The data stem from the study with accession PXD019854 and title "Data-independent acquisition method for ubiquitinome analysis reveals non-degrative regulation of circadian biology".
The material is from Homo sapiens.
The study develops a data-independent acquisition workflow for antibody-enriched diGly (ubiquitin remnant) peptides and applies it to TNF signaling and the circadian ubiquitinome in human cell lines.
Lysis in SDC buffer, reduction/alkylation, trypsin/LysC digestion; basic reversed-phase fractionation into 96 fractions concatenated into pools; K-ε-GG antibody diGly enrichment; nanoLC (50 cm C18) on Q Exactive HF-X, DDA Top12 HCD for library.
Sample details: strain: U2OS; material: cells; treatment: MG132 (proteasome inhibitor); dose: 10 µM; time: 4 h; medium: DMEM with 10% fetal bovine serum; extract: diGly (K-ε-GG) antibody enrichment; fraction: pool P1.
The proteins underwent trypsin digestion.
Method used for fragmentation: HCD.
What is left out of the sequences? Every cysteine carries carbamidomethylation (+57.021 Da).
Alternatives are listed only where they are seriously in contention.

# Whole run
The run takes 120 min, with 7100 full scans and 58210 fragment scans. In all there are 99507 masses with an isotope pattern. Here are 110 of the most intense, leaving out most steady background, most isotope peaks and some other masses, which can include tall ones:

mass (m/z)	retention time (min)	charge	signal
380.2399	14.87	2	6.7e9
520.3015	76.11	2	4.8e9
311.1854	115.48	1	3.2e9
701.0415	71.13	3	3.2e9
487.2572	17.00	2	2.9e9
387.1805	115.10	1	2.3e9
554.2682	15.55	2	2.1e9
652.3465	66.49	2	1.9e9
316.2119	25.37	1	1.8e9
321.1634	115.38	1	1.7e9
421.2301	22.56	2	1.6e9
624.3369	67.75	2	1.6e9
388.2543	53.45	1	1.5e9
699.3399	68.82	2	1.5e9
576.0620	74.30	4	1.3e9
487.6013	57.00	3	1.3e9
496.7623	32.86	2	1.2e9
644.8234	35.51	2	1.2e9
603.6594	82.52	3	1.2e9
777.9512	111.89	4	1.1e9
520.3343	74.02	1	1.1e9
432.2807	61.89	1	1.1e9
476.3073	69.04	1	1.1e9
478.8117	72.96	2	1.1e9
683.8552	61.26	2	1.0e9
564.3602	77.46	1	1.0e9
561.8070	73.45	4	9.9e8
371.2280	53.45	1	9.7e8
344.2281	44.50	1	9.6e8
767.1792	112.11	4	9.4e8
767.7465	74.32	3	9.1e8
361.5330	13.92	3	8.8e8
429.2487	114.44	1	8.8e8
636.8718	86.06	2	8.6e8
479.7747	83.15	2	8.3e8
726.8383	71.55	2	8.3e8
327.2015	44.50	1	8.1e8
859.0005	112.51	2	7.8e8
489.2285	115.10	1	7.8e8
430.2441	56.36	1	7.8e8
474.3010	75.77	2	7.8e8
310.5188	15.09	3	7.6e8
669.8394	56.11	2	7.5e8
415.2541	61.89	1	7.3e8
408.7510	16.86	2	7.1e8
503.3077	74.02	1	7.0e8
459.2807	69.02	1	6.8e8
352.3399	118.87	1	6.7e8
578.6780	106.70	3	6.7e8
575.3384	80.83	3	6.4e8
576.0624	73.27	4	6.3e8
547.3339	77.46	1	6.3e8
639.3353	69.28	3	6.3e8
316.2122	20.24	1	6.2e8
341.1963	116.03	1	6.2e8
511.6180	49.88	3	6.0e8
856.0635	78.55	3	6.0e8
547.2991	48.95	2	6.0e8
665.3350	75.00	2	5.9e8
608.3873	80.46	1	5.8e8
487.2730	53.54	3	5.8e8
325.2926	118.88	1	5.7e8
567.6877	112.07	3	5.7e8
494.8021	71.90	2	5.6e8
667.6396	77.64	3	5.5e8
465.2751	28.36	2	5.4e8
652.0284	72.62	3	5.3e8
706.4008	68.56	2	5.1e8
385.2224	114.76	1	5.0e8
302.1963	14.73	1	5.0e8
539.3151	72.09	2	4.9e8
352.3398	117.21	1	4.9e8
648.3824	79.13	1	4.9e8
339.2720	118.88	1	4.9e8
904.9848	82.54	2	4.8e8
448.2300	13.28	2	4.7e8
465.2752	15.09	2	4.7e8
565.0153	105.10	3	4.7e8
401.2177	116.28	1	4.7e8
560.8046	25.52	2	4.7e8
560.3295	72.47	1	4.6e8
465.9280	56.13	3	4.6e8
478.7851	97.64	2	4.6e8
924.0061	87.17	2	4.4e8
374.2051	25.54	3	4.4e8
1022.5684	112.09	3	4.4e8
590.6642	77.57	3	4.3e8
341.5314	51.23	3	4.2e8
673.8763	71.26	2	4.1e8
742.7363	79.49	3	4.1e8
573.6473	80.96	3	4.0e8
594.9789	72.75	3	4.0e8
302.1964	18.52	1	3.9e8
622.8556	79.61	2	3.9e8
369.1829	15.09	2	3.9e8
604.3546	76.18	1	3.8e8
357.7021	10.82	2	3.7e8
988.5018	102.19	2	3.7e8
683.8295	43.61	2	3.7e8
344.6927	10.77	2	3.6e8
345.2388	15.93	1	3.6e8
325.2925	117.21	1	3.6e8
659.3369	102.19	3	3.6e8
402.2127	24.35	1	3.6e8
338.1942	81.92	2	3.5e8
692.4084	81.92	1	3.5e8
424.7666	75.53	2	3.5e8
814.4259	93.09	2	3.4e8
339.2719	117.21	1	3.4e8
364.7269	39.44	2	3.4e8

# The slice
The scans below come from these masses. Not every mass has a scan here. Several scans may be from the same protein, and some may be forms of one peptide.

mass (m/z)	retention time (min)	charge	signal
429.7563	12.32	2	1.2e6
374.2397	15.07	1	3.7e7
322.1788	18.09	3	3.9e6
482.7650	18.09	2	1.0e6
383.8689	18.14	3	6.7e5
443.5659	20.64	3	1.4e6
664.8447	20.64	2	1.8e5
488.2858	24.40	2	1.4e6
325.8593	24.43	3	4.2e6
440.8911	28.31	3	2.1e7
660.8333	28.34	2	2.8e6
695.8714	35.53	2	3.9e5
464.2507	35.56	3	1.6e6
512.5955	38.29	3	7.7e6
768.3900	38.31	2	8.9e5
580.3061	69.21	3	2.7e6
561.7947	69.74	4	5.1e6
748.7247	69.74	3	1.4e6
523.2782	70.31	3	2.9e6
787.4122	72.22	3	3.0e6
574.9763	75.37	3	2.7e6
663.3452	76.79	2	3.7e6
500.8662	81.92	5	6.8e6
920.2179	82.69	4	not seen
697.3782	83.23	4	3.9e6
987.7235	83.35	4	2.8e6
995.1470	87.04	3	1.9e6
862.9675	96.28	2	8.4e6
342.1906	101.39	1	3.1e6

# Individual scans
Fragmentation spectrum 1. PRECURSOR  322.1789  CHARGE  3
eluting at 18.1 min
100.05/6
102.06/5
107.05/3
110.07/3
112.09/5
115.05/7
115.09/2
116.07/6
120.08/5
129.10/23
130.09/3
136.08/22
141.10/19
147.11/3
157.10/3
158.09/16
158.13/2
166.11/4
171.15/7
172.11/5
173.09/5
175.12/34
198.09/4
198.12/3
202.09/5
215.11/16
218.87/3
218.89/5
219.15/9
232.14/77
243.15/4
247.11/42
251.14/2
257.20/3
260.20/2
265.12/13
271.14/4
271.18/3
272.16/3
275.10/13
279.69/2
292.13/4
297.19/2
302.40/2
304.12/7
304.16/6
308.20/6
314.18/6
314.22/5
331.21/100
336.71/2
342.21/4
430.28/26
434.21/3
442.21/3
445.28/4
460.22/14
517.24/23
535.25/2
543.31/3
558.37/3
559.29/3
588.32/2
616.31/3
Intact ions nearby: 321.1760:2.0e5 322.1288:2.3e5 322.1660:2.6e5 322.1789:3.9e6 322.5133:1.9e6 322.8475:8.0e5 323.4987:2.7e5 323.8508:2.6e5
Peak annotations: 331.21 = y3+; 232.14 = y2+; 175.12 = y1+; 430.28 = y4+; 129.10 = int. VG-CO; 517.24 = b3-H2O+; 136.08 = imm(Y); 215.11 = y2-NH3+; 158.09 = y1-NH3+; 275.10 = b2-H2O+; 265.12 = a2+; 314.18 = y3-NH3+; 314.22 = int. K(gg)V-CO; 102.06 = a1+; 112.09 = imm(R-NH3); 166.11 = y3++; 342.21 = int. K(gg)V; 616.31 = b4-H2O+; 157.10 = int. VG; 535.25 = b3+; 336.71 = y5++
Suggested sequence: EYK(gg)VVGR
Assignment confidence: 0.99

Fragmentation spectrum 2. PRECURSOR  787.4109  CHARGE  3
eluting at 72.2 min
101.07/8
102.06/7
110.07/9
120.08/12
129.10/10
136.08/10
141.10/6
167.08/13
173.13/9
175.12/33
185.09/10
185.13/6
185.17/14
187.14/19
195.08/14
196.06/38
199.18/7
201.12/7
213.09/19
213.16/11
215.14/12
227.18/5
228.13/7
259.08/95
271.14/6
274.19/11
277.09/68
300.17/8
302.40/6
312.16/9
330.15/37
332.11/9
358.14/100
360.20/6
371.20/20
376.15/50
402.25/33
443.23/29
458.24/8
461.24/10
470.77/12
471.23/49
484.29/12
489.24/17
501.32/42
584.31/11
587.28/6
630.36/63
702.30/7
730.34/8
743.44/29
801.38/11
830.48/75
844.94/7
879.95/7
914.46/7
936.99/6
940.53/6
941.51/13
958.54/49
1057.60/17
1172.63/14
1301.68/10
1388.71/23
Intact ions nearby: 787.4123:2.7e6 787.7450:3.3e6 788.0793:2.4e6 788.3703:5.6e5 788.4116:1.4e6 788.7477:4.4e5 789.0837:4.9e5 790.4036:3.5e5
Peak annotations: 358.14 = b3-H2O+; 259.08 = b2-H2O+; 830.48 = y7+; 277.09 = b2+; 630.36 = y5+; 376.15 = b3+; 471.23 = b4-H2O+; 958.54 = y8+; 501.32 = y4+; 175.12 = y1+; 402.25 = y3+; 743.44 = y6+; 1388.71 = y12+; 371.20 = int. AGK(gg); 213.09 = b2-CH4SO+; 489.24 = b4+; 1057.60 = y9+; 185.17 = int. VI-CO; 1172.63 = y10+; 941.51 = y8-NH3+; 470.77 = y8-H2O++; 484.29 = y4-NH3+; 213.16 = int. VI; 584.31 = b5-H2O+; 274.19 = y2+; 1301.68 = y11+; 461.24 = a4+; 173.13 = int. SI-CO; 312.16 = b3-CH4SO+; 332.11 = int. SED; 101.07 = imm(Q); 458.24 = int. AGK(gg)S; 300.17 = int. GK(gg); 879.95 = y15++; 228.13 = int. VQ; 199.18 = int. IL-CO; 102.06 = a1+; 201.12 = int. SI; 940.53 = y8-H2O+; 185.13 = int. LA; 360.20 = int. M(ox)VI; 227.18 = int. IL
Suggested sequence: EM(ox)VILAGK(gg)SEDVQSIEVQVR
Assignment confidence: 0.99

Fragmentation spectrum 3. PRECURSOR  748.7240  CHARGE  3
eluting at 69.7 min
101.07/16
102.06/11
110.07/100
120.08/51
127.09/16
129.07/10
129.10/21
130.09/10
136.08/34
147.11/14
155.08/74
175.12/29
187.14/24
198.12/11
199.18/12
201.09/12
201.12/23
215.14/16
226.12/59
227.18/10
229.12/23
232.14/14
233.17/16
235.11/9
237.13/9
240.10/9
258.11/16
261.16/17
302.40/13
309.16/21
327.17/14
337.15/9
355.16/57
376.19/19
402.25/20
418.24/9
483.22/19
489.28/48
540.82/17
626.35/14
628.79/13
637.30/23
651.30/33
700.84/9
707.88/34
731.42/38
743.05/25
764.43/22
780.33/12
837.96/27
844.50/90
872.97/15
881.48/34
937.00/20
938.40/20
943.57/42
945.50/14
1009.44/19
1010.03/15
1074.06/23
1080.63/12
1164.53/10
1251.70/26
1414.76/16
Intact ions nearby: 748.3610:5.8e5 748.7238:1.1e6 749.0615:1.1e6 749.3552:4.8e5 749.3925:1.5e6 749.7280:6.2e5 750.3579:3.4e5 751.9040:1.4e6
Peak annotations: 110.07 = imm(H); 844.50 = y7+; 155.08 = b2+; 226.12 = b3+; 355.16 = b4+; 120.08 = imm(F); 489.28 = y5+; 943.57 = y8+; 731.42 = y6+; 881.48 = y15++; 136.08 = imm(Y); 707.88 = y12++; 651.30 = b12++; 175.12 = y1+; 837.96 = y14++; 1251.70 = y11+; 743.05 = parent-NH3+++; 1074.06 = y19++; 764.43 = y13++; 937.00 = y16-NH3++; 402.25 = y4+; 483.22 = b5+; 261.16 = int. FL; 540.82 = y9++; 258.11 = int. EQ; 127.09 = a2+; 233.17 = int. FL-CO; 101.07 = imm(Q); 1414.76 = y12+; 1010.03 = y17++; 872.97 = y15-NH3++; 232.14 = y2+; 626.35 = y11++; 327.17 = a4+; 945.50 = y16++; 1080.63 = y9+; 201.09 = int. AE; 198.12 = a3+; 102.06 = imm(E); 129.07 = int. GA; 1164.53 = b11+; 235.11 = int. SF; 337.15 = b4-H2O+; 237.13 = int. HV; 240.10 = int. EQ-H2O; 700.84 = b13++
Suggested sequence: PGAEQSFLYGNHVLK(gg)SGLGR
Assignment confidence: 0.99

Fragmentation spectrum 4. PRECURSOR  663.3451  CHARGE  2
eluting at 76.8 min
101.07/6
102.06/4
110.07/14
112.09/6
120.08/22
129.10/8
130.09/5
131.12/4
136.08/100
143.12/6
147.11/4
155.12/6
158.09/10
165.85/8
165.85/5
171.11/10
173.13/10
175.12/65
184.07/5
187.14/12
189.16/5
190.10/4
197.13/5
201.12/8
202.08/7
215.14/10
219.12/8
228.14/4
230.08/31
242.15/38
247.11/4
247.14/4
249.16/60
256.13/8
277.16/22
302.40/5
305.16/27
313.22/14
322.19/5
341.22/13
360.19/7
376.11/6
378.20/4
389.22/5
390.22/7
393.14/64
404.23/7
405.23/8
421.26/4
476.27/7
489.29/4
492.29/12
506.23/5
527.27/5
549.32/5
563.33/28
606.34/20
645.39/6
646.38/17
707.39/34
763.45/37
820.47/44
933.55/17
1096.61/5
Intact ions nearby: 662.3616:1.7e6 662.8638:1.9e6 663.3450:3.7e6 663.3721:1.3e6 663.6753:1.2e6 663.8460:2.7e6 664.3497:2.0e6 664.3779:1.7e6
Peak annotations: 136.08 = imm(Y); 175.12 = y1+; 393.14 = b3+; 249.16 = int. YI-CO; 820.47 = y8+; 707.39 = y7+; 230.08 = b2+; 277.16 = int. YI; 120.08 = imm(F); 606.34 = y6+; 933.55 = y9+; 492.29 = y4+; 187.14 = int. IT-CO; 158.09 = y1-NH3+; 215.14 = int. IT; 202.08 = a2+; 376.11 = b3-NH3+; 112.09 = imm(R-NH3); 506.23 = b4+; 549.32 = y5+; 197.13 = int. IT-H2O; 1096.61 = y10+
Suggested sequence: NDYIITGGGFLR
Assignment confidence: 0.98

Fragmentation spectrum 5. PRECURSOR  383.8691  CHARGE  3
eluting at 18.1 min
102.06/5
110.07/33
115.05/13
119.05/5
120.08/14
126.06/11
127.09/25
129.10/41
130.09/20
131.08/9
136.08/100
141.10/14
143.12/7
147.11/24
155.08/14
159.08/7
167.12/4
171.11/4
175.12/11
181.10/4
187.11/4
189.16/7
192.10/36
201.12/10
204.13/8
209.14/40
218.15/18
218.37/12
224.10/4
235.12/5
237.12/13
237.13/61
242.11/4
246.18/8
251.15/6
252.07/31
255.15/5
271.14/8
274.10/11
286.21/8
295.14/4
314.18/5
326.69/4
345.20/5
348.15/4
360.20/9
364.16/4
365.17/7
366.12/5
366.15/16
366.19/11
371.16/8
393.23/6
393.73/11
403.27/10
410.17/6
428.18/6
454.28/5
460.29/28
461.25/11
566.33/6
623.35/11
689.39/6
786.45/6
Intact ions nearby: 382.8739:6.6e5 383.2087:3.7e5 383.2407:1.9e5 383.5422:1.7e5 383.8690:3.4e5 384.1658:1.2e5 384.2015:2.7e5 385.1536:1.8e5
Peak annotations: 136.08 = imm(Y); 129.10 = y1-H2O+; 460.29 = y3+; 127.09 = a2+; 147.11 = y1+; 130.09 = y1-NH3+; 218.15 = y2+; 155.08 = b2+; 623.35 = y4+; 274.10 = int. SAD; 201.12 = y2-NH3+; 371.16 = int. PSAD; 428.18 = b5+; 410.17 = b5-H2O+; 242.11 = b3+; 224.10 = b3-H2O+; 295.14 = b4-H2O+
Suggested sequence: GPSADVYK(gg)AK
Assignment confidence: 0.99

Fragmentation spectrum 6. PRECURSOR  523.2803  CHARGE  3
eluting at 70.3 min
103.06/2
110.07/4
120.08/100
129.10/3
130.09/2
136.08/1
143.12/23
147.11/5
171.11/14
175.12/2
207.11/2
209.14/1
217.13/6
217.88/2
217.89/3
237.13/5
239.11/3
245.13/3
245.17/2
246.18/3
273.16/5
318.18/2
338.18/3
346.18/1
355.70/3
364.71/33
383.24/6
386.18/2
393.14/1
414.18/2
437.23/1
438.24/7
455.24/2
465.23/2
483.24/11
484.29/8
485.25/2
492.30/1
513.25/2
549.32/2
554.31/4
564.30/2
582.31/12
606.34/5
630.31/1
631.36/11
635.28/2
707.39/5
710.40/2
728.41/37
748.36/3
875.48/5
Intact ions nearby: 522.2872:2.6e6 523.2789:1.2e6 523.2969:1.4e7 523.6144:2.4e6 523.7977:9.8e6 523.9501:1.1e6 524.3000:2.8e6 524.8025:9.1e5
Compared with scan 4, the neutral mass is about 242.14 Da heavier. The peaks in common include that scan's y1+, y4+, y5+, y6+ and y7+. Shifted by that mass: scan 4's b3+ to 635.28 (b4+ here), b4+ to 748.36 (b5+ here).
Peak annotations: 120.08 = imm(F); 707.39 = y7+; 606.34 = y6+; 748.36 = b5+; 549.32 = y5+; 318.18 = int. GFL; 175.12 = y1+; 635.28 = b4+; 136.08 = imm(Y); 492.30 = y4+; 393.14 = int. NDY
Suggested sequence: K(gg)NDYIITGGGFLR
Assignment confidence: 0.99

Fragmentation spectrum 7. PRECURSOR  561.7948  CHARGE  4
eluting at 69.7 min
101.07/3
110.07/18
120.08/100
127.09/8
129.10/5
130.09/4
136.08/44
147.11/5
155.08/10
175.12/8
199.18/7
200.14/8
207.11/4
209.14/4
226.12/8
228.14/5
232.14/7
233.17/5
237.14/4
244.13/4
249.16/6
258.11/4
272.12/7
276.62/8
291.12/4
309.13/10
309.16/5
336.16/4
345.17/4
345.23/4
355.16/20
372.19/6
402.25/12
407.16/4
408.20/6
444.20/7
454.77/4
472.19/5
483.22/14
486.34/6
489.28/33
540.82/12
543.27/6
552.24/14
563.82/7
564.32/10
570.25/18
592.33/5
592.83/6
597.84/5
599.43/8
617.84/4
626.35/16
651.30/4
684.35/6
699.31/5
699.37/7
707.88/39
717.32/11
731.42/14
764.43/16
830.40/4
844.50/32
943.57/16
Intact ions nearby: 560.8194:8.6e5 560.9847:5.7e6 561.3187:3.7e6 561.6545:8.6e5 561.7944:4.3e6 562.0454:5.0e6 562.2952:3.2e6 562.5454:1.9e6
Same neutral mass as scan 3, in a different charge state and at about the same time. Recurring here: scan 3's y5+, y6+, y7+, y8+, y9++, y11++, y12++ and y13++.
Peak annotations: 120.08 = imm(F); 136.08 = imm(Y); 707.88 = y12++; 489.28 = y5+; 844.50 = y7+; 355.16 = b4+; 110.07 = imm(H); 570.25 = b6+; 626.35 = y11++; 764.43 = y13++; 943.57 = y8+; 552.24 = b6-H2O+; 483.22 = b5+; 731.42 = y6+; 402.25 = y4+; 540.82 = y9++; 717.32 = b7+; 309.13 = int. GNH; 155.08 = b2+; 226.12 = b3+; 127.09 = a2+; 175.12 = y1+; 699.37 = y12-NH3++; 232.14 = y2+; 408.20 = int. GNHV; 228.14 = int. GLG; 472.19 = int. YGNH; 597.84 = y10++; 699.31 = b7-H2O+; 345.23 = y3+; 237.14 = int. HV; 617.84 = y11-NH3++; 651.30 = b12++; 209.14 = int. HV-CO; 258.11 = int. EQ; 830.40 = b8+; 101.07 = imm(Q)
Suggested sequence: PGAEQSFLYGNHVLK(gg)SGLGR
Assignment confidence: 0.99

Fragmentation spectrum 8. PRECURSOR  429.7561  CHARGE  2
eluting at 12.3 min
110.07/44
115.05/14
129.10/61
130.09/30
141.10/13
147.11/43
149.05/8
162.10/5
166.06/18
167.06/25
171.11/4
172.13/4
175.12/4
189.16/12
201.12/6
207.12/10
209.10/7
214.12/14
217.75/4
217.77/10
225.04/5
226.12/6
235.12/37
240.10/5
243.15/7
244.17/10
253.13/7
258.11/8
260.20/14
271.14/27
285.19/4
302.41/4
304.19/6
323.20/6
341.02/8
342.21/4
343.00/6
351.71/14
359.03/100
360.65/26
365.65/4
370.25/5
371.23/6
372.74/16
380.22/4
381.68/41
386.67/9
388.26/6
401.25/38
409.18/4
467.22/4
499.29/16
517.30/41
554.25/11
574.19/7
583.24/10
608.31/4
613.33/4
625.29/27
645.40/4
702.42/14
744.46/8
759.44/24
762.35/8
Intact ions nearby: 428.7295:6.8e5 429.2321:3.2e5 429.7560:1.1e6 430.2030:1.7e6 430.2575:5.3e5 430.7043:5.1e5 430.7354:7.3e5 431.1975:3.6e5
Peak annotations: 129.10 = y1-H2O+; 147.11 = y1+; 517.30 = y4+; 130.09 = y1-NH3+; 499.29 = y4-H2O+; 372.74 = y6++; 260.20 = y2+; 744.46 = y6+; 243.15 = b2+; 226.12 = b2-NH3+; 388.26 = y3+; 371.23 = y3-NH3+; 370.25 = y3-H2O+; 342.21 = b3+
Suggested sequence: NKVEQLK
Assignment confidence: 0.99

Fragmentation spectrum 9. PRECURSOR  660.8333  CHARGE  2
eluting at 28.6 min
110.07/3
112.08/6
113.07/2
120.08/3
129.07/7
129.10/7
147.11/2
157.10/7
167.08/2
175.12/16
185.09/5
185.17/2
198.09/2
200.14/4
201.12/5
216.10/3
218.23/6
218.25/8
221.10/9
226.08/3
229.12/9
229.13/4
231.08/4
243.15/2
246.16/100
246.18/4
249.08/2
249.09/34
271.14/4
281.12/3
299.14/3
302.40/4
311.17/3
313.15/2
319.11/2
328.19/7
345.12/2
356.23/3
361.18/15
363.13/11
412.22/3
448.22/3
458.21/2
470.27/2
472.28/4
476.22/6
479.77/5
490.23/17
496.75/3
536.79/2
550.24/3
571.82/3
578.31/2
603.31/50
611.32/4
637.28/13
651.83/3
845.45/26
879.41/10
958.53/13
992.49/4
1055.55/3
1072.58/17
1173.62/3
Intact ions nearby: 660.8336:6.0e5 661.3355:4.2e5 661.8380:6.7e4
Peak annotations: 246.16 = y2+; 603.31 = y5+; 249.09 = b2+; 845.45 = y6+; 490.23 = y4+; 1072.58 = y8+; 175.12 = y1+; 361.18 = y3+; 958.53 = y7+; 363.13 = b3+; 221.10 = a2+; 476.22 = b4+; 185.09 = b2-CH4SO+; 479.77 = y7++; 229.13 = y2-NH3+; 231.08 = b2-H2O+; 299.14 = b3-CH4SO+; 1055.55 = y8-NH3+; 216.10 = int. TN; 356.23 = int. LK(gg); 651.83 = parent-H2O++; 448.22 = a4+; 1173.62 = y9+; 412.22 = b4-CH4SO+; 578.31 = y9-H2O++; 458.21 = b4-H2O+; 470.27 = int. NLK(gg); 198.09 = int. TN-H2O; 536.79 = y8++; 345.12 = b3-H2O+
Suggested sequence: M(ox)TNLK(gg)LEDAR
Assignment confidence: 0.99

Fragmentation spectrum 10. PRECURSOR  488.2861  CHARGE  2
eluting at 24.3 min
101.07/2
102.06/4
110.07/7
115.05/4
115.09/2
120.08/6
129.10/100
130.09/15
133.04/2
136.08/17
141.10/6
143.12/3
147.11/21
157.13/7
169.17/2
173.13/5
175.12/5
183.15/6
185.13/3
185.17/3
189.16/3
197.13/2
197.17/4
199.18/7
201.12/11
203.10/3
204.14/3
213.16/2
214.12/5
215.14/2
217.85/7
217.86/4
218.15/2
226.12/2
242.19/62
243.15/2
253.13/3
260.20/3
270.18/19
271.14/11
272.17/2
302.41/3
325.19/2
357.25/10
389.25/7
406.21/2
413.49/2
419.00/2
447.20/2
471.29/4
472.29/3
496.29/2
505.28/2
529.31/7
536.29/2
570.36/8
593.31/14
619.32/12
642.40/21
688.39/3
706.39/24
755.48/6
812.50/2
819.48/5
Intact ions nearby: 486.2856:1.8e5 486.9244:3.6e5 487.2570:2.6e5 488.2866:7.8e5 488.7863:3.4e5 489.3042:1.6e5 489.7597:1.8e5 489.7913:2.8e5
Peak annotations: 129.10 = y1-H2O+; 242.19 = y2-H2O+; 147.11 = y1+; 136.08 = imm(Y); 130.09 = y1-NH3+; 619.32 = b4+; 357.25 = y3+; 570.36 = y5+; 471.29 = y4+; 260.20 = y2+; 812.50 = y6+; 406.21 = b2+; 505.28 = b3+
Suggested sequence: YK(gg)VNPIK
Assignment confidence: 0.99

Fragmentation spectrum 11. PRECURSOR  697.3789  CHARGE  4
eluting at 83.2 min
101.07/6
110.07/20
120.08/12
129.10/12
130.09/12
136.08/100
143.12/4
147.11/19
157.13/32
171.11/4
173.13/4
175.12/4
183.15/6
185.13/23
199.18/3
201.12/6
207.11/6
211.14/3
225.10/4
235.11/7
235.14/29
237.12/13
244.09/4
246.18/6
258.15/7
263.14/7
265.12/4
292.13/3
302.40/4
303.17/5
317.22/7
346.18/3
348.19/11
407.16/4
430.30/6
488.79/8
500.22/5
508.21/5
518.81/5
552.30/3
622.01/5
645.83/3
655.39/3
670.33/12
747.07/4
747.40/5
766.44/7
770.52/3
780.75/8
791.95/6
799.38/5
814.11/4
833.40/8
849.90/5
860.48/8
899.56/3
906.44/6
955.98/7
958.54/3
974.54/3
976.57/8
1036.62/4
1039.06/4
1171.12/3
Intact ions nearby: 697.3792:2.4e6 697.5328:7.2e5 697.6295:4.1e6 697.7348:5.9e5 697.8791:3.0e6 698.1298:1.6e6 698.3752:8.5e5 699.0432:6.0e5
Peak annotations: 136.08 = imm(Y); 157.13 = a2+; 235.14 = int. YV-CO; 185.13 = b2+; 110.07 = imm(H); 147.11 = y1+; 237.12 = int. TY-CO; 129.10 = y1-H2O+; 130.09 = y1-NH3+; 120.08 = imm(F); 348.19 = b3+; 860.48 = y15++; 780.75 = y20+++; 263.14 = int. YV; 235.11 = int. AY; 317.22 = y3+; 101.07 = imm(Q); 246.18 = y2+; 207.11 = int. AY-CO; 201.12 = int. VT; 430.30 = y4+; 791.95 = y14++; 518.81 = y9++; 747.40 = y19+++ 13C; 508.21 = int. TYQD; 265.12 = int. TY; 143.12 = int. AV-CO; 171.11 = int. AV; 1036.62 = y9+; 407.16 = int. YQD; 225.10 = int. HS; 747.07 = y19+++; 173.13 = int. VT-CO; 244.09 = int. QD; 974.54 = y17++; 899.56 = y8+; 292.13 = int. YQ; 770.52 = y7+
Suggested sequence: LAYVTYQDIHSIQAFHEQIVIAVK
Assignment confidence: 0.99

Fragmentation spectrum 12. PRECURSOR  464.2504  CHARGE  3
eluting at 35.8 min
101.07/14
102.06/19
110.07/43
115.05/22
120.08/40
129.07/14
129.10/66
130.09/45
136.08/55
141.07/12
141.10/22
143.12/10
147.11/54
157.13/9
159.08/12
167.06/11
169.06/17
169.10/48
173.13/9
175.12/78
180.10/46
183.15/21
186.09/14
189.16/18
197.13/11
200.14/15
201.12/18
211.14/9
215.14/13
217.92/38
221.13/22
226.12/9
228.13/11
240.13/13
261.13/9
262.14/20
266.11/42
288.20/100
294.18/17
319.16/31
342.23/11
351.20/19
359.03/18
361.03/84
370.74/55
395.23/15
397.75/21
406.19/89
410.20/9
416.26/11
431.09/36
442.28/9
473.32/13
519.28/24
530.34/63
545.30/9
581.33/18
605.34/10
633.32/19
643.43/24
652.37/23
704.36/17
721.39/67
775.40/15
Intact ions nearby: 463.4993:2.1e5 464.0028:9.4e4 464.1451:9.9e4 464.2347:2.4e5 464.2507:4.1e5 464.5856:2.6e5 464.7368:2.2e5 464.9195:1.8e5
Peak annotations: 406.19 = y4+; 129.10 = y1-H2O+; 147.11 = y1+; 130.09 = y1-NH3+; 319.16 = y3+; 519.28 = y5+; 262.14 = y2+; 633.32 = y6+; 704.36 = y7+; 775.40 = y8+; 197.13 = b2-CH4SO+; 261.13 = b2+
Suggested sequence: IM(ox)K(gg)LAANISGDK
Assignment confidence: 0.99

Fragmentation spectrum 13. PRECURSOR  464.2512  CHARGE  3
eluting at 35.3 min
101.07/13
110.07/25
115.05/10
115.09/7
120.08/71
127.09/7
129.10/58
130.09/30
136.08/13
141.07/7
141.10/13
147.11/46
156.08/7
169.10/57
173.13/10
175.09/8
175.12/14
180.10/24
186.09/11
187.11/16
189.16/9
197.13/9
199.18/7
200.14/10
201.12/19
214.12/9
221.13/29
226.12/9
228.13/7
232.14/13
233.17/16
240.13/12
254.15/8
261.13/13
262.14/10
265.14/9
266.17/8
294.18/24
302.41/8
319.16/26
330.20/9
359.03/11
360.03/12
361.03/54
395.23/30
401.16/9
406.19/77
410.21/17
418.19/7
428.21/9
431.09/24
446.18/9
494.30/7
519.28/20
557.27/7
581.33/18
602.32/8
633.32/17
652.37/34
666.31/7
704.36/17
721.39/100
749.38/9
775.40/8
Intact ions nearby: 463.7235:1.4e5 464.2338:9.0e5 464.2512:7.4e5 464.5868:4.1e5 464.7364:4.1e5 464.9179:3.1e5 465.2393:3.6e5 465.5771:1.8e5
The same precursor as scan 12. Shared peaks include that scan's y1+, y2+, y3+, y4+, y5+, y6+, y7+ and y8+.
Peak annotations: 406.19 = y4+; 129.10 = y1-H2O+; 147.11 = y1+; 130.09 = y1-NH3+; 319.16 = y3+; 519.28 = y5+; 704.36 = y7+; 633.32 = y6+; 261.13 = b2+; 262.14 = y2+; 197.13 = b2-CH4SO+; 775.40 = y8+
Suggested sequence: IM(ox)K(gg)LAANISGDK
Assignment confidence: 0.99

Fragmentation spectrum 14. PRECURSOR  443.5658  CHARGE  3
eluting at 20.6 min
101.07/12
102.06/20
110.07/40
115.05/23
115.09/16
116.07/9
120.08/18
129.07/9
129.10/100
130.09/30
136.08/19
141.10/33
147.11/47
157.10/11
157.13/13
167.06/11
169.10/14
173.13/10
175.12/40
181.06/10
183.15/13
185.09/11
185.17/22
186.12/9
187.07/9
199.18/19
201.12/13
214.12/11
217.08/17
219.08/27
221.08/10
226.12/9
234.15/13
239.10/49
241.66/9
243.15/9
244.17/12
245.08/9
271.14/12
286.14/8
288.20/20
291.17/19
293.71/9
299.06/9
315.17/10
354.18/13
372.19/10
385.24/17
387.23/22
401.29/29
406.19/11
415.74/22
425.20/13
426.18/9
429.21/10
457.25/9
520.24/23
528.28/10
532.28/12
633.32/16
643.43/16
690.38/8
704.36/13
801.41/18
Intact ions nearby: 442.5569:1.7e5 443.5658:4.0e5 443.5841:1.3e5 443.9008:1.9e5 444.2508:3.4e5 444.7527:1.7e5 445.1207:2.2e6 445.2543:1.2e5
Peak annotations: 129.10 = a2+; 147.11 = y1+; 130.09 = y1-NH3+; 520.24 = y5+; 102.06 = imm(E); 291.17 = y3+; 801.41 = y8+; 633.32 = y6+; 704.36 = y7+; 234.15 = y2+; 406.19 = y4+; 157.10 = b2+; 429.21 = int. GEK(gg); 528.28 = b4+; 286.14 = b3+
Suggested sequence: VGEK(gg)PALNDGSK
Assignment confidence: 0.99

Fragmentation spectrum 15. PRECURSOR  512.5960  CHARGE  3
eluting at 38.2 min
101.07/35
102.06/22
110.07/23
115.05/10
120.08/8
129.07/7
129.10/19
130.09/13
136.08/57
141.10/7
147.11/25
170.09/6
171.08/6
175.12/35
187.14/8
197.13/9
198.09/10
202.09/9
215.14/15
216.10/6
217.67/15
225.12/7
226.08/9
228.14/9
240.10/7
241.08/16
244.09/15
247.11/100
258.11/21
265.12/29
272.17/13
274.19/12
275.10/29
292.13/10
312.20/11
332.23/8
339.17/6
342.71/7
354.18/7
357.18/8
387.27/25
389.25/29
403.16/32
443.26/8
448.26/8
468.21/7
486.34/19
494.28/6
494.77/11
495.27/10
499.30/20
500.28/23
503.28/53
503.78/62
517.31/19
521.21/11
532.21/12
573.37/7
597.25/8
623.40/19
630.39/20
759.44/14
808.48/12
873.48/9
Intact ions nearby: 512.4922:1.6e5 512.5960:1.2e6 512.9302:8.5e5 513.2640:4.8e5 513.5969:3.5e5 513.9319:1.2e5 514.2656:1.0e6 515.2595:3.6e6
Peak annotations: 136.08 = imm(Y); 101.07 = imm(Q); 403.16 = b3-H2O+; 389.25 = y2+; 265.12 = a2+; 275.10 = b2-H2O+; 147.11 = y1+; 500.28 = y3-NH3+; 102.06 = a1+; 499.30 = y3-H2O+; 630.39 = y4+; 517.31 = y3+; 129.10 = y1-H2O+; 759.44 = y5+; 130.09 = y1-NH3+; 532.21 = b4-H2O+; 873.48 = y6+; 357.18 = int. ELN; 339.17 = int. ELN-H2O
Suggested sequence: EYQELNELQK(gg)K
Assignment confidence: 0.98

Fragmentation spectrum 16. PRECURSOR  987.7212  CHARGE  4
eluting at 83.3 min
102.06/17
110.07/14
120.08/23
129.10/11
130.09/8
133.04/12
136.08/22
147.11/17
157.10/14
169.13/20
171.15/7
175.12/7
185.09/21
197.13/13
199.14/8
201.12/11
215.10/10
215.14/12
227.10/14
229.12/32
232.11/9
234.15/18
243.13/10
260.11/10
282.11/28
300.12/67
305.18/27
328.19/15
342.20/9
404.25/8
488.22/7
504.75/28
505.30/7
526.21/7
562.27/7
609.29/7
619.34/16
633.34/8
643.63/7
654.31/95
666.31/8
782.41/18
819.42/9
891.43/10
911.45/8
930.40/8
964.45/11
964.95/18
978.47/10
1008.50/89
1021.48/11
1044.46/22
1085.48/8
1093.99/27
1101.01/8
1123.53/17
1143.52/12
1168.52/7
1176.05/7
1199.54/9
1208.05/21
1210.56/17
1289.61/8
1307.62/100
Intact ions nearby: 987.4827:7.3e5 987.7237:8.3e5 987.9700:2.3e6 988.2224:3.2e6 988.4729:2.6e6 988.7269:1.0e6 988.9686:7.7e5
Peak annotations: 1307.62 = y12+; 654.31 = y12++; 1008.50 = y9+; 300.12 = int. PSD; 229.12 = int. DI; 282.11 = int. PSD-H2O; 504.75 = y9++; 1093.99 = b17++; 305.18 = y3+; 120.08 = imm(F); 136.08 = imm(Y); 1044.46 = b16++; 185.09 = int. PS; 1208.05 = b19++; 782.41 = y7+; 964.95 = b15++ 13C; 234.15 = y2+; 147.11 = y1+; 102.06 = imm(E); 1123.53 = y10+; 1210.56 = y11+; 619.34 = y6+; 328.19 = b3+; 227.10 = int. PE; 110.07 = imm(H); 157.10 = int. PS-CO; 215.14 = int. EL-CO; 1143.52 = b18++; 133.04 = imm(C(cam)); 201.12 = int. TV; 129.10 = y1-H2O+; 964.45 = b15++; 1021.48 = b9+; 260.11 = int. CV; 243.13 = int. EL; 215.10 = b2+; 232.11 = int. CV-CO; 1199.54 = b19-NH3++; 342.20 = int. VEL; 819.42 = b7+; 130.09 = y1-NH3+; 633.34 = b6+; 1085.48 = b17-NH3++; 404.25 = y4+; 1289.61 = y12-H2O+; 199.14 = int. VV; 911.45 = y8+; 526.21 = int. PSDPE; 488.22 = int. CVVE; 562.27 = y10++; 505.30 = y5+; 1168.52 = b10+; 171.15 = int. VV-CO
Suggested sequence: VDIPAHWSDM(ox)K(gg)QQNFCVVELLPSDPEYNTVASK
Assignment confidence: 0.99

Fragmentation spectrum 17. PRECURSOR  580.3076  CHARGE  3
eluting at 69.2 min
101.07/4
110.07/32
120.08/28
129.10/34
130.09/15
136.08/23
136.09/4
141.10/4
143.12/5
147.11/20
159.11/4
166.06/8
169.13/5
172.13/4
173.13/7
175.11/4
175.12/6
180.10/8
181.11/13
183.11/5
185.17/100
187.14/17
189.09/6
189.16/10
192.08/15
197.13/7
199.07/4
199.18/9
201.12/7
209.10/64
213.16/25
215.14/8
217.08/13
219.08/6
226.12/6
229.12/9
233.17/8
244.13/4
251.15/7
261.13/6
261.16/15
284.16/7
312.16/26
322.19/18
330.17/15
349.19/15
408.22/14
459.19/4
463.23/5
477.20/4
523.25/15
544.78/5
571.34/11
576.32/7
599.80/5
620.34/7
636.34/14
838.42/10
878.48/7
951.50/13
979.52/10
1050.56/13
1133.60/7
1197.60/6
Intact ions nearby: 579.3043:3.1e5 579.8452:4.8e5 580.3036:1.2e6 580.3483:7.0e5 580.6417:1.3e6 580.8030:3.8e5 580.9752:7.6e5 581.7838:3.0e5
Peak annotations: 185.17 = a2+; 129.10 = y1-H2O+; 120.08 = imm(F); 312.16 = int. LDT-H2O; 213.16 = b2+; 147.11 = y1+; 130.09 = y1-NH3+; 330.17 = int. LDT; 261.16 = y2+; 523.25 = y4+; 408.22 = y3+; 636.34 = y5+; 1050.56 = y8+; 979.52 = y7+; 878.48 = y6+; 1133.60 = y9-CH4SO+; 1197.60 = y9+; 477.20 = int. DTIM(ox); 244.13 = y2-NH3+
Suggested sequence: VLDTIM(ox)ATK(gg)LDFNK
Assignment confidence: 0.99

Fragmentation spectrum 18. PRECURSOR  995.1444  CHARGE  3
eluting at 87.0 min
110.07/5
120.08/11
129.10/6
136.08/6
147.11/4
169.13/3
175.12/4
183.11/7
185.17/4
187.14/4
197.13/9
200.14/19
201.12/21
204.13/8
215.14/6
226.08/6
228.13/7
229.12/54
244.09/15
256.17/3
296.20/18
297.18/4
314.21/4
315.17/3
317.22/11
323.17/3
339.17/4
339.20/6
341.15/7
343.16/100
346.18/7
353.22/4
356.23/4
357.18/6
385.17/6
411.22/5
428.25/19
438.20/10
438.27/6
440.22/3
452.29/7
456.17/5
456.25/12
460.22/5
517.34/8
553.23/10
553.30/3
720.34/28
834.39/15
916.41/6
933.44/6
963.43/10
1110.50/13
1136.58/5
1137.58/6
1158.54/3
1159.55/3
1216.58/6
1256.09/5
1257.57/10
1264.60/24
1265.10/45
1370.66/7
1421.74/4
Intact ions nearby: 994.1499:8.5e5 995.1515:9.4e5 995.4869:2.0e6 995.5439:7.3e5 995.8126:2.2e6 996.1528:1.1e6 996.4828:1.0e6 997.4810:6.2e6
Peak annotations: 343.16 = b3+; 229.12 = b2+; 1265.10 = y22++ 13C; 720.34 = y7+; 1264.60 = y22++; 201.12 = a2+; 200.14 = int. NL-CO; 428.25 = a4+; 834.39 = y8+; 244.09 = int. EN; 1110.50 = y10+; 456.25 = b4+; 120.08 = imm(F); 1257.57 = y11+; 553.23 = int. PPGADD; 438.20 = int. PPGAD; 963.43 = y9+; 346.18 = y4+; 1370.66 = y12+; 228.13 = int. NL; 341.15 = int. ENP; 226.08 = int. EN-H2O; 357.18 = int. ENL; 136.08 = imm(Y); 1256.09 = y22-NH3++; 456.17 = int. PGADD; 460.22 = y5+; 175.12 = y1+; 339.17 = int. ENL-H2O; 356.23 = int. LK(gg); 315.17 = a3+; 553.30 = b5+; 1158.54 = y20-H2O++; 323.17 = int. PPGA
Suggested sequence: VENLPPGADDYSLK(gg)LFFENPYNGGGR
Assignment confidence: 0.99
Apparently also in the isolation window: ITVVGVGQVGM(ox)ACAISILGK (2+), giving 147.11 = y1+; 204.13 = y2+; 215.14 = b2+; 314.21 = b3+; 317.22 = y3+; 517.34 = y5+; 1136.58 = y11+

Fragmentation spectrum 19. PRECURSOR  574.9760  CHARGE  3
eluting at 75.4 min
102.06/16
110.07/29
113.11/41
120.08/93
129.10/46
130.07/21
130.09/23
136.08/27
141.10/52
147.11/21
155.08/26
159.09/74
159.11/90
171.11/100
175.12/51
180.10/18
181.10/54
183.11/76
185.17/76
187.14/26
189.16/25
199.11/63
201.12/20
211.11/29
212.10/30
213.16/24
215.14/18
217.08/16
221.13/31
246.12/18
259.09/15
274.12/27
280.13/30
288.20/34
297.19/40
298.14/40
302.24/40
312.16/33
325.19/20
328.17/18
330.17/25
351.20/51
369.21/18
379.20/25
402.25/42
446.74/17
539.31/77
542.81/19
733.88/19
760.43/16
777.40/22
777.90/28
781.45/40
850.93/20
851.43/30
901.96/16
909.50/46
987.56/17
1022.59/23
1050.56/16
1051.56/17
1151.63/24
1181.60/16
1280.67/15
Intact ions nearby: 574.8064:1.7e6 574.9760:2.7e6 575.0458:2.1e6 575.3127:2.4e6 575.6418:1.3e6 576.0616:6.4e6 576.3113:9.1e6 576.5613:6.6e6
Against scan 17, the neutral mass is about 15.99 Da lighter. Recurring here: that scan's b2+, y1+ and y8+. Moved by the same mass: that scan's y9+ to 1181.60.
Peak annotations: 120.08 = imm(F); 185.17 = a2+; 129.10 = y1-H2O+; 213.16 = b2+; 130.09 = y1-NH3+; 147.11 = y1+; 1051.56 = y8+ 13C; 1050.56 = y8+; 1181.60 = y9+
Suggested sequence: VLDTIMATK(gg)LDFNK
Assignment confidence: 0.80
Not ruled out: VLDTIMATKLDFNK(gg) (prob. 0.10)

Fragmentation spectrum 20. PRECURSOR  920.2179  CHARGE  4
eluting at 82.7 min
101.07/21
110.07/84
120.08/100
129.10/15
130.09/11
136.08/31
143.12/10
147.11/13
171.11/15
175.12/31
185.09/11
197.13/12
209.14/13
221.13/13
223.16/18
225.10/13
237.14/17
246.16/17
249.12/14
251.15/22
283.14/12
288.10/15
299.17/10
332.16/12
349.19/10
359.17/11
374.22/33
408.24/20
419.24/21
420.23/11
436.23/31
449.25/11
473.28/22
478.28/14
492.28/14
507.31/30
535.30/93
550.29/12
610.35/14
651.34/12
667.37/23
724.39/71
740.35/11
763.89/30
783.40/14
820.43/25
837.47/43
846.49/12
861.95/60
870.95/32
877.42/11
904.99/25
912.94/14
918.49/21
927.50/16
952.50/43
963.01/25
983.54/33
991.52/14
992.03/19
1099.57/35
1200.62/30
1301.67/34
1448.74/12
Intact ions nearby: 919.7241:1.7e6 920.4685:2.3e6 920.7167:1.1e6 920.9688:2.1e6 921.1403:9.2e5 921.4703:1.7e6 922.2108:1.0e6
Peak annotations: 120.08 = imm(F); 535.30 = b5+; 110.07 = imm(H); 724.39 = y7+; 861.95 = b16-H2O++; 837.47 = y8+; 952.50 = y9+; 1099.57 = y10+; 1301.67 = y12+; 983.54 = b9+; 374.22 = y3+; 870.95 = b16++; 436.23 = b4+; 175.12 = y1+; 1200.62 = y11+; 507.31 = a5+; 763.89 = b14++; 963.01 = b18++; 820.43 = b15++; 667.37 = y6+; 251.15 = int. LH; 473.28 = y4+; 918.49 = b17-H2O++; 419.24 = y8++; 101.07 = imm(Q); 408.24 = a4+; 992.03 = b19++ 13C; 223.16 = int. LH-CO; 237.14 = int. HV; 246.16 = y2+; 927.50 = b17++; 171.11 = b2+; 991.52 = b19++; 492.28 = b9++; 249.12 = int. TF; 912.94 = y17++; 610.35 = y5+; 221.13 = int. TF-CO; 209.14 = int. HV-CO; 1448.74 = y13+; 651.34 = y12++; 846.49 = b8+; 550.29 = y10++; 197.13 = int. VP; 449.25 = int. PTLH; 877.42 = y16++; 299.17 = b3+; 143.12 = a2+
Suggested sequence: LGQHVPTLHPTSEELTIAGM(ox)TFTTFDLGGHVQAR
Assignment confidence: 0.99

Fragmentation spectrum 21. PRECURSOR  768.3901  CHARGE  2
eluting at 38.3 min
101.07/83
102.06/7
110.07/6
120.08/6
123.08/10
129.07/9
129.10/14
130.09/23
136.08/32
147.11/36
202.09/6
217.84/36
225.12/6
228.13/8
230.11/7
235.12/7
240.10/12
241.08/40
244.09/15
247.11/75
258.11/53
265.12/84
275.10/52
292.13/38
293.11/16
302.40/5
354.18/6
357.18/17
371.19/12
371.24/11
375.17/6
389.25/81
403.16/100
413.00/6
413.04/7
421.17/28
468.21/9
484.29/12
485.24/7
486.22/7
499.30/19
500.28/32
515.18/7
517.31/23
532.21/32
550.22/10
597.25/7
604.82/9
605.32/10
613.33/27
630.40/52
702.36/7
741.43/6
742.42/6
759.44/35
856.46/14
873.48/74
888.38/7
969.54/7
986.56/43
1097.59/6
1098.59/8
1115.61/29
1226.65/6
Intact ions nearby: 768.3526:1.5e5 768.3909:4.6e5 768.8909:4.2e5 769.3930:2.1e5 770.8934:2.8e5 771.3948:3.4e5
The same neutral mass as scan 15, at another charge and at about the same time. Shared peaks include scan 15's y1+, y2+, y3+, y4+, y5+ and y6+.
Peak annotations: 403.16 = b3-H2O+; 265.12 = a2+; 101.07 = imm(Q); 389.25 = y2+; 873.48 = y6+; 258.11 = int. QE; 275.10 = b2-H2O+; 630.40 = y4+; 986.56 = y7+; 292.13 = int. YQ; 147.11 = y1+; 759.44 = y5+; 136.08 = imm(Y); 500.28 = y3-NH3+; 532.21 = b4-H2O+; 1115.61 = y8+; 421.17 = b3+; 613.33 = y9-H2O++; 517.31 = y3+; 130.09 = y1-NH3+; 499.30 = y3-H2O+; 357.18 = int. ELN; 293.11 = b2+; 244.09 = int. NE; 856.46 = y6-NH3+; 129.10 = y1-H2O+; 371.19 = int. QEL; 484.29 = int. LQK(gg); 240.10 = int. QE-H2O; 371.24 = y2-H2O+; 550.22 = b4+; 1098.59 = y8-NH3+; 228.13 = int. LN; 230.11 = int. QE-CO; 888.38 = b7-H2O+; 102.06 = a1+; 485.24 = int. QELN; 486.22 = int. ELNE; 969.54 = y7-NH3+; 741.43 = y5-H2O+; 1226.65 = y9-NH3+; 742.42 = y5-NH3+; 1097.59 = y8-H2O+
Suggested sequence: EYQELNELQK(gg)K
Assignment confidence: 0.99

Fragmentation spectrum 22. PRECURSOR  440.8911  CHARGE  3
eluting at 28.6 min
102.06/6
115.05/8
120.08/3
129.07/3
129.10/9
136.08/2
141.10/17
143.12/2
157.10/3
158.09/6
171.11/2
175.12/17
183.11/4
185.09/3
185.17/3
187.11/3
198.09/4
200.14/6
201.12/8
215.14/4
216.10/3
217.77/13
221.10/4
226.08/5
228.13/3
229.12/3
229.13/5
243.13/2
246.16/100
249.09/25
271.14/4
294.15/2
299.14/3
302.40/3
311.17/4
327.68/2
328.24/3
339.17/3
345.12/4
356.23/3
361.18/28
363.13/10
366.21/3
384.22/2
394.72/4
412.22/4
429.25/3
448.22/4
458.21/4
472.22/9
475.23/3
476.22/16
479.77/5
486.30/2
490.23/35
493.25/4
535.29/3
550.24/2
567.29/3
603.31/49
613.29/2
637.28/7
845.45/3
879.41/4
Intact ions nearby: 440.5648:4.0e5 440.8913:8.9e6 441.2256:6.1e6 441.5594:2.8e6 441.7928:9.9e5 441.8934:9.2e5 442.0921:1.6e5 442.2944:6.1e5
Same neutral mass as scan 9, at another charge and at about the same time. The peaks in common include scan 9's b4+, y1+, y2+, y3+, y4+, y5+, y6+ and y7++.
Peak annotations: 246.16 = y2+; 603.31 = y5+; 490.23 = y4+; 361.18 = y3+; 249.09 = b2+; 175.12 = y1+; 476.22 = b4+; 363.13 = b3+; 472.22 = y4-H2O+; 158.09 = y1-NH3+; 200.14 = int. NL-CO; 102.06 = imm(E); 229.13 = y2-NH3+; 479.77 = y7++; 198.09 = int. TN-H2O; 221.10 = a2+; 412.22 = b4-CH4SO+; 345.12 = b3-H2O+; 215.14 = int. LE-CO; 458.21 = b4-H2O+; 448.22 = a4+; 216.10 = int. TN; 228.13 = int. NL; 845.45 = y6+; 299.14 = b3-CH4SO+; 328.24 = int. LK(gg)-CO; 185.09 = b2-CH4SO+; 356.23 = int. LK(gg); 243.13 = int. LE
Suggested sequence: M(ox)TNLK(gg)LEDAR
Assignment confidence: 0.99

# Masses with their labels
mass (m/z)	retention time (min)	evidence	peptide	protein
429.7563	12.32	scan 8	NKVEQLK	ERC1
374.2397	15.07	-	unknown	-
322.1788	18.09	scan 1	EYK(gg)VVGR	RPL18A
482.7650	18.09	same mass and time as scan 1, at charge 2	EYK(gg)VVGR	RPL18A
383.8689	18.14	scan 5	GPSADVYK(gg)AK	PARP14
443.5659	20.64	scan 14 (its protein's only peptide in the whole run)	VGEK(gg)PALNDGSK	ZNF251 (rests on one peptide)
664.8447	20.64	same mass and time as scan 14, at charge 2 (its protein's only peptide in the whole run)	VGEK(gg)PALNDGSK	ZNF251 (rests on one peptide)
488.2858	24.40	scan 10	YK(gg)VNPIK	PARP14
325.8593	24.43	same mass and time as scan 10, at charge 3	YK(gg)VNPIK	PARP14
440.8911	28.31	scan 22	M(ox)TNLK(gg)LEDAR	PARP14
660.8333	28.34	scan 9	M(ox)TNLK(gg)LEDAR	PARP14
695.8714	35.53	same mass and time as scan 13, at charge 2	IM(ox)K(gg)LAANISGDK	NIP7
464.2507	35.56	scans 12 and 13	IM(ox)K(gg)LAANISGDK	NIP7
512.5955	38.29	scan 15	EYQELNELQK(gg)K	PARP14
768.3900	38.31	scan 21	EYQELNELQK(gg)K	PARP14
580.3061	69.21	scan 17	VLDTIM(ox)ATK(gg)LDFNK	PARP14
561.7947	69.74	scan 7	PGAEQSFLYGNHVLK(gg)SGLGR	NIP7
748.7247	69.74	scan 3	PGAEQSFLYGNHVLK(gg)SGLGR	NIP7
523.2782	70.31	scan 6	K(gg)NDYIITGGGFLR	PARP14
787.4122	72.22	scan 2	EM(ox)VILAGK(gg)SEDVQSIEVQVR	PARP14
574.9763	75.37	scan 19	VLDTIMATK(gg)LDFNK (site uncertain)	PARP14
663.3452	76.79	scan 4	NDYIITGGGFLR	PARP14
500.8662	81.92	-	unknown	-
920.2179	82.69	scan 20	LGQHVPTLHPTSEELTIAGM(ox)TFTTFDLGGHVQAR	SAR1B
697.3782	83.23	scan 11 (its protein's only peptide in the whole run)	LAYVTYQDIHSIQAFHEQIVIAVK	E2F6 (rests on one peptide)
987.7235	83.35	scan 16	VDIPAHWSDM(ox)K(gg)QQNFCVVELLPSDPEYNTVASK	PARP14
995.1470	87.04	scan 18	VENLPPGADDYSLK(gg)LFFENPYNGGGR	PARP14
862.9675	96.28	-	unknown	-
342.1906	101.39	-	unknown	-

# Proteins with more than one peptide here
- Scans 2, 4, 5, 6, 9, 10, 15, 16, 17, 18, 19, 21 and 22: 10 peptides of Protein mono-ADP-ribosyltransferase PARP14 (PARP14, Q460N5). These scans cover residues 232-257, 279-292, 398-404, 431-450, 512-521, 1282-1294, 1471-1481, 1551-1560 and 1603-1635 of its 1801 residues.
- Scans 3, 7, 12 and 13: 2 peptides of 60S ribosome subunit biogenesis protein NIP7 homolog (NIP7, Q9Y221). These scans cover residues 51-62 and 101-120 of its 180 residues.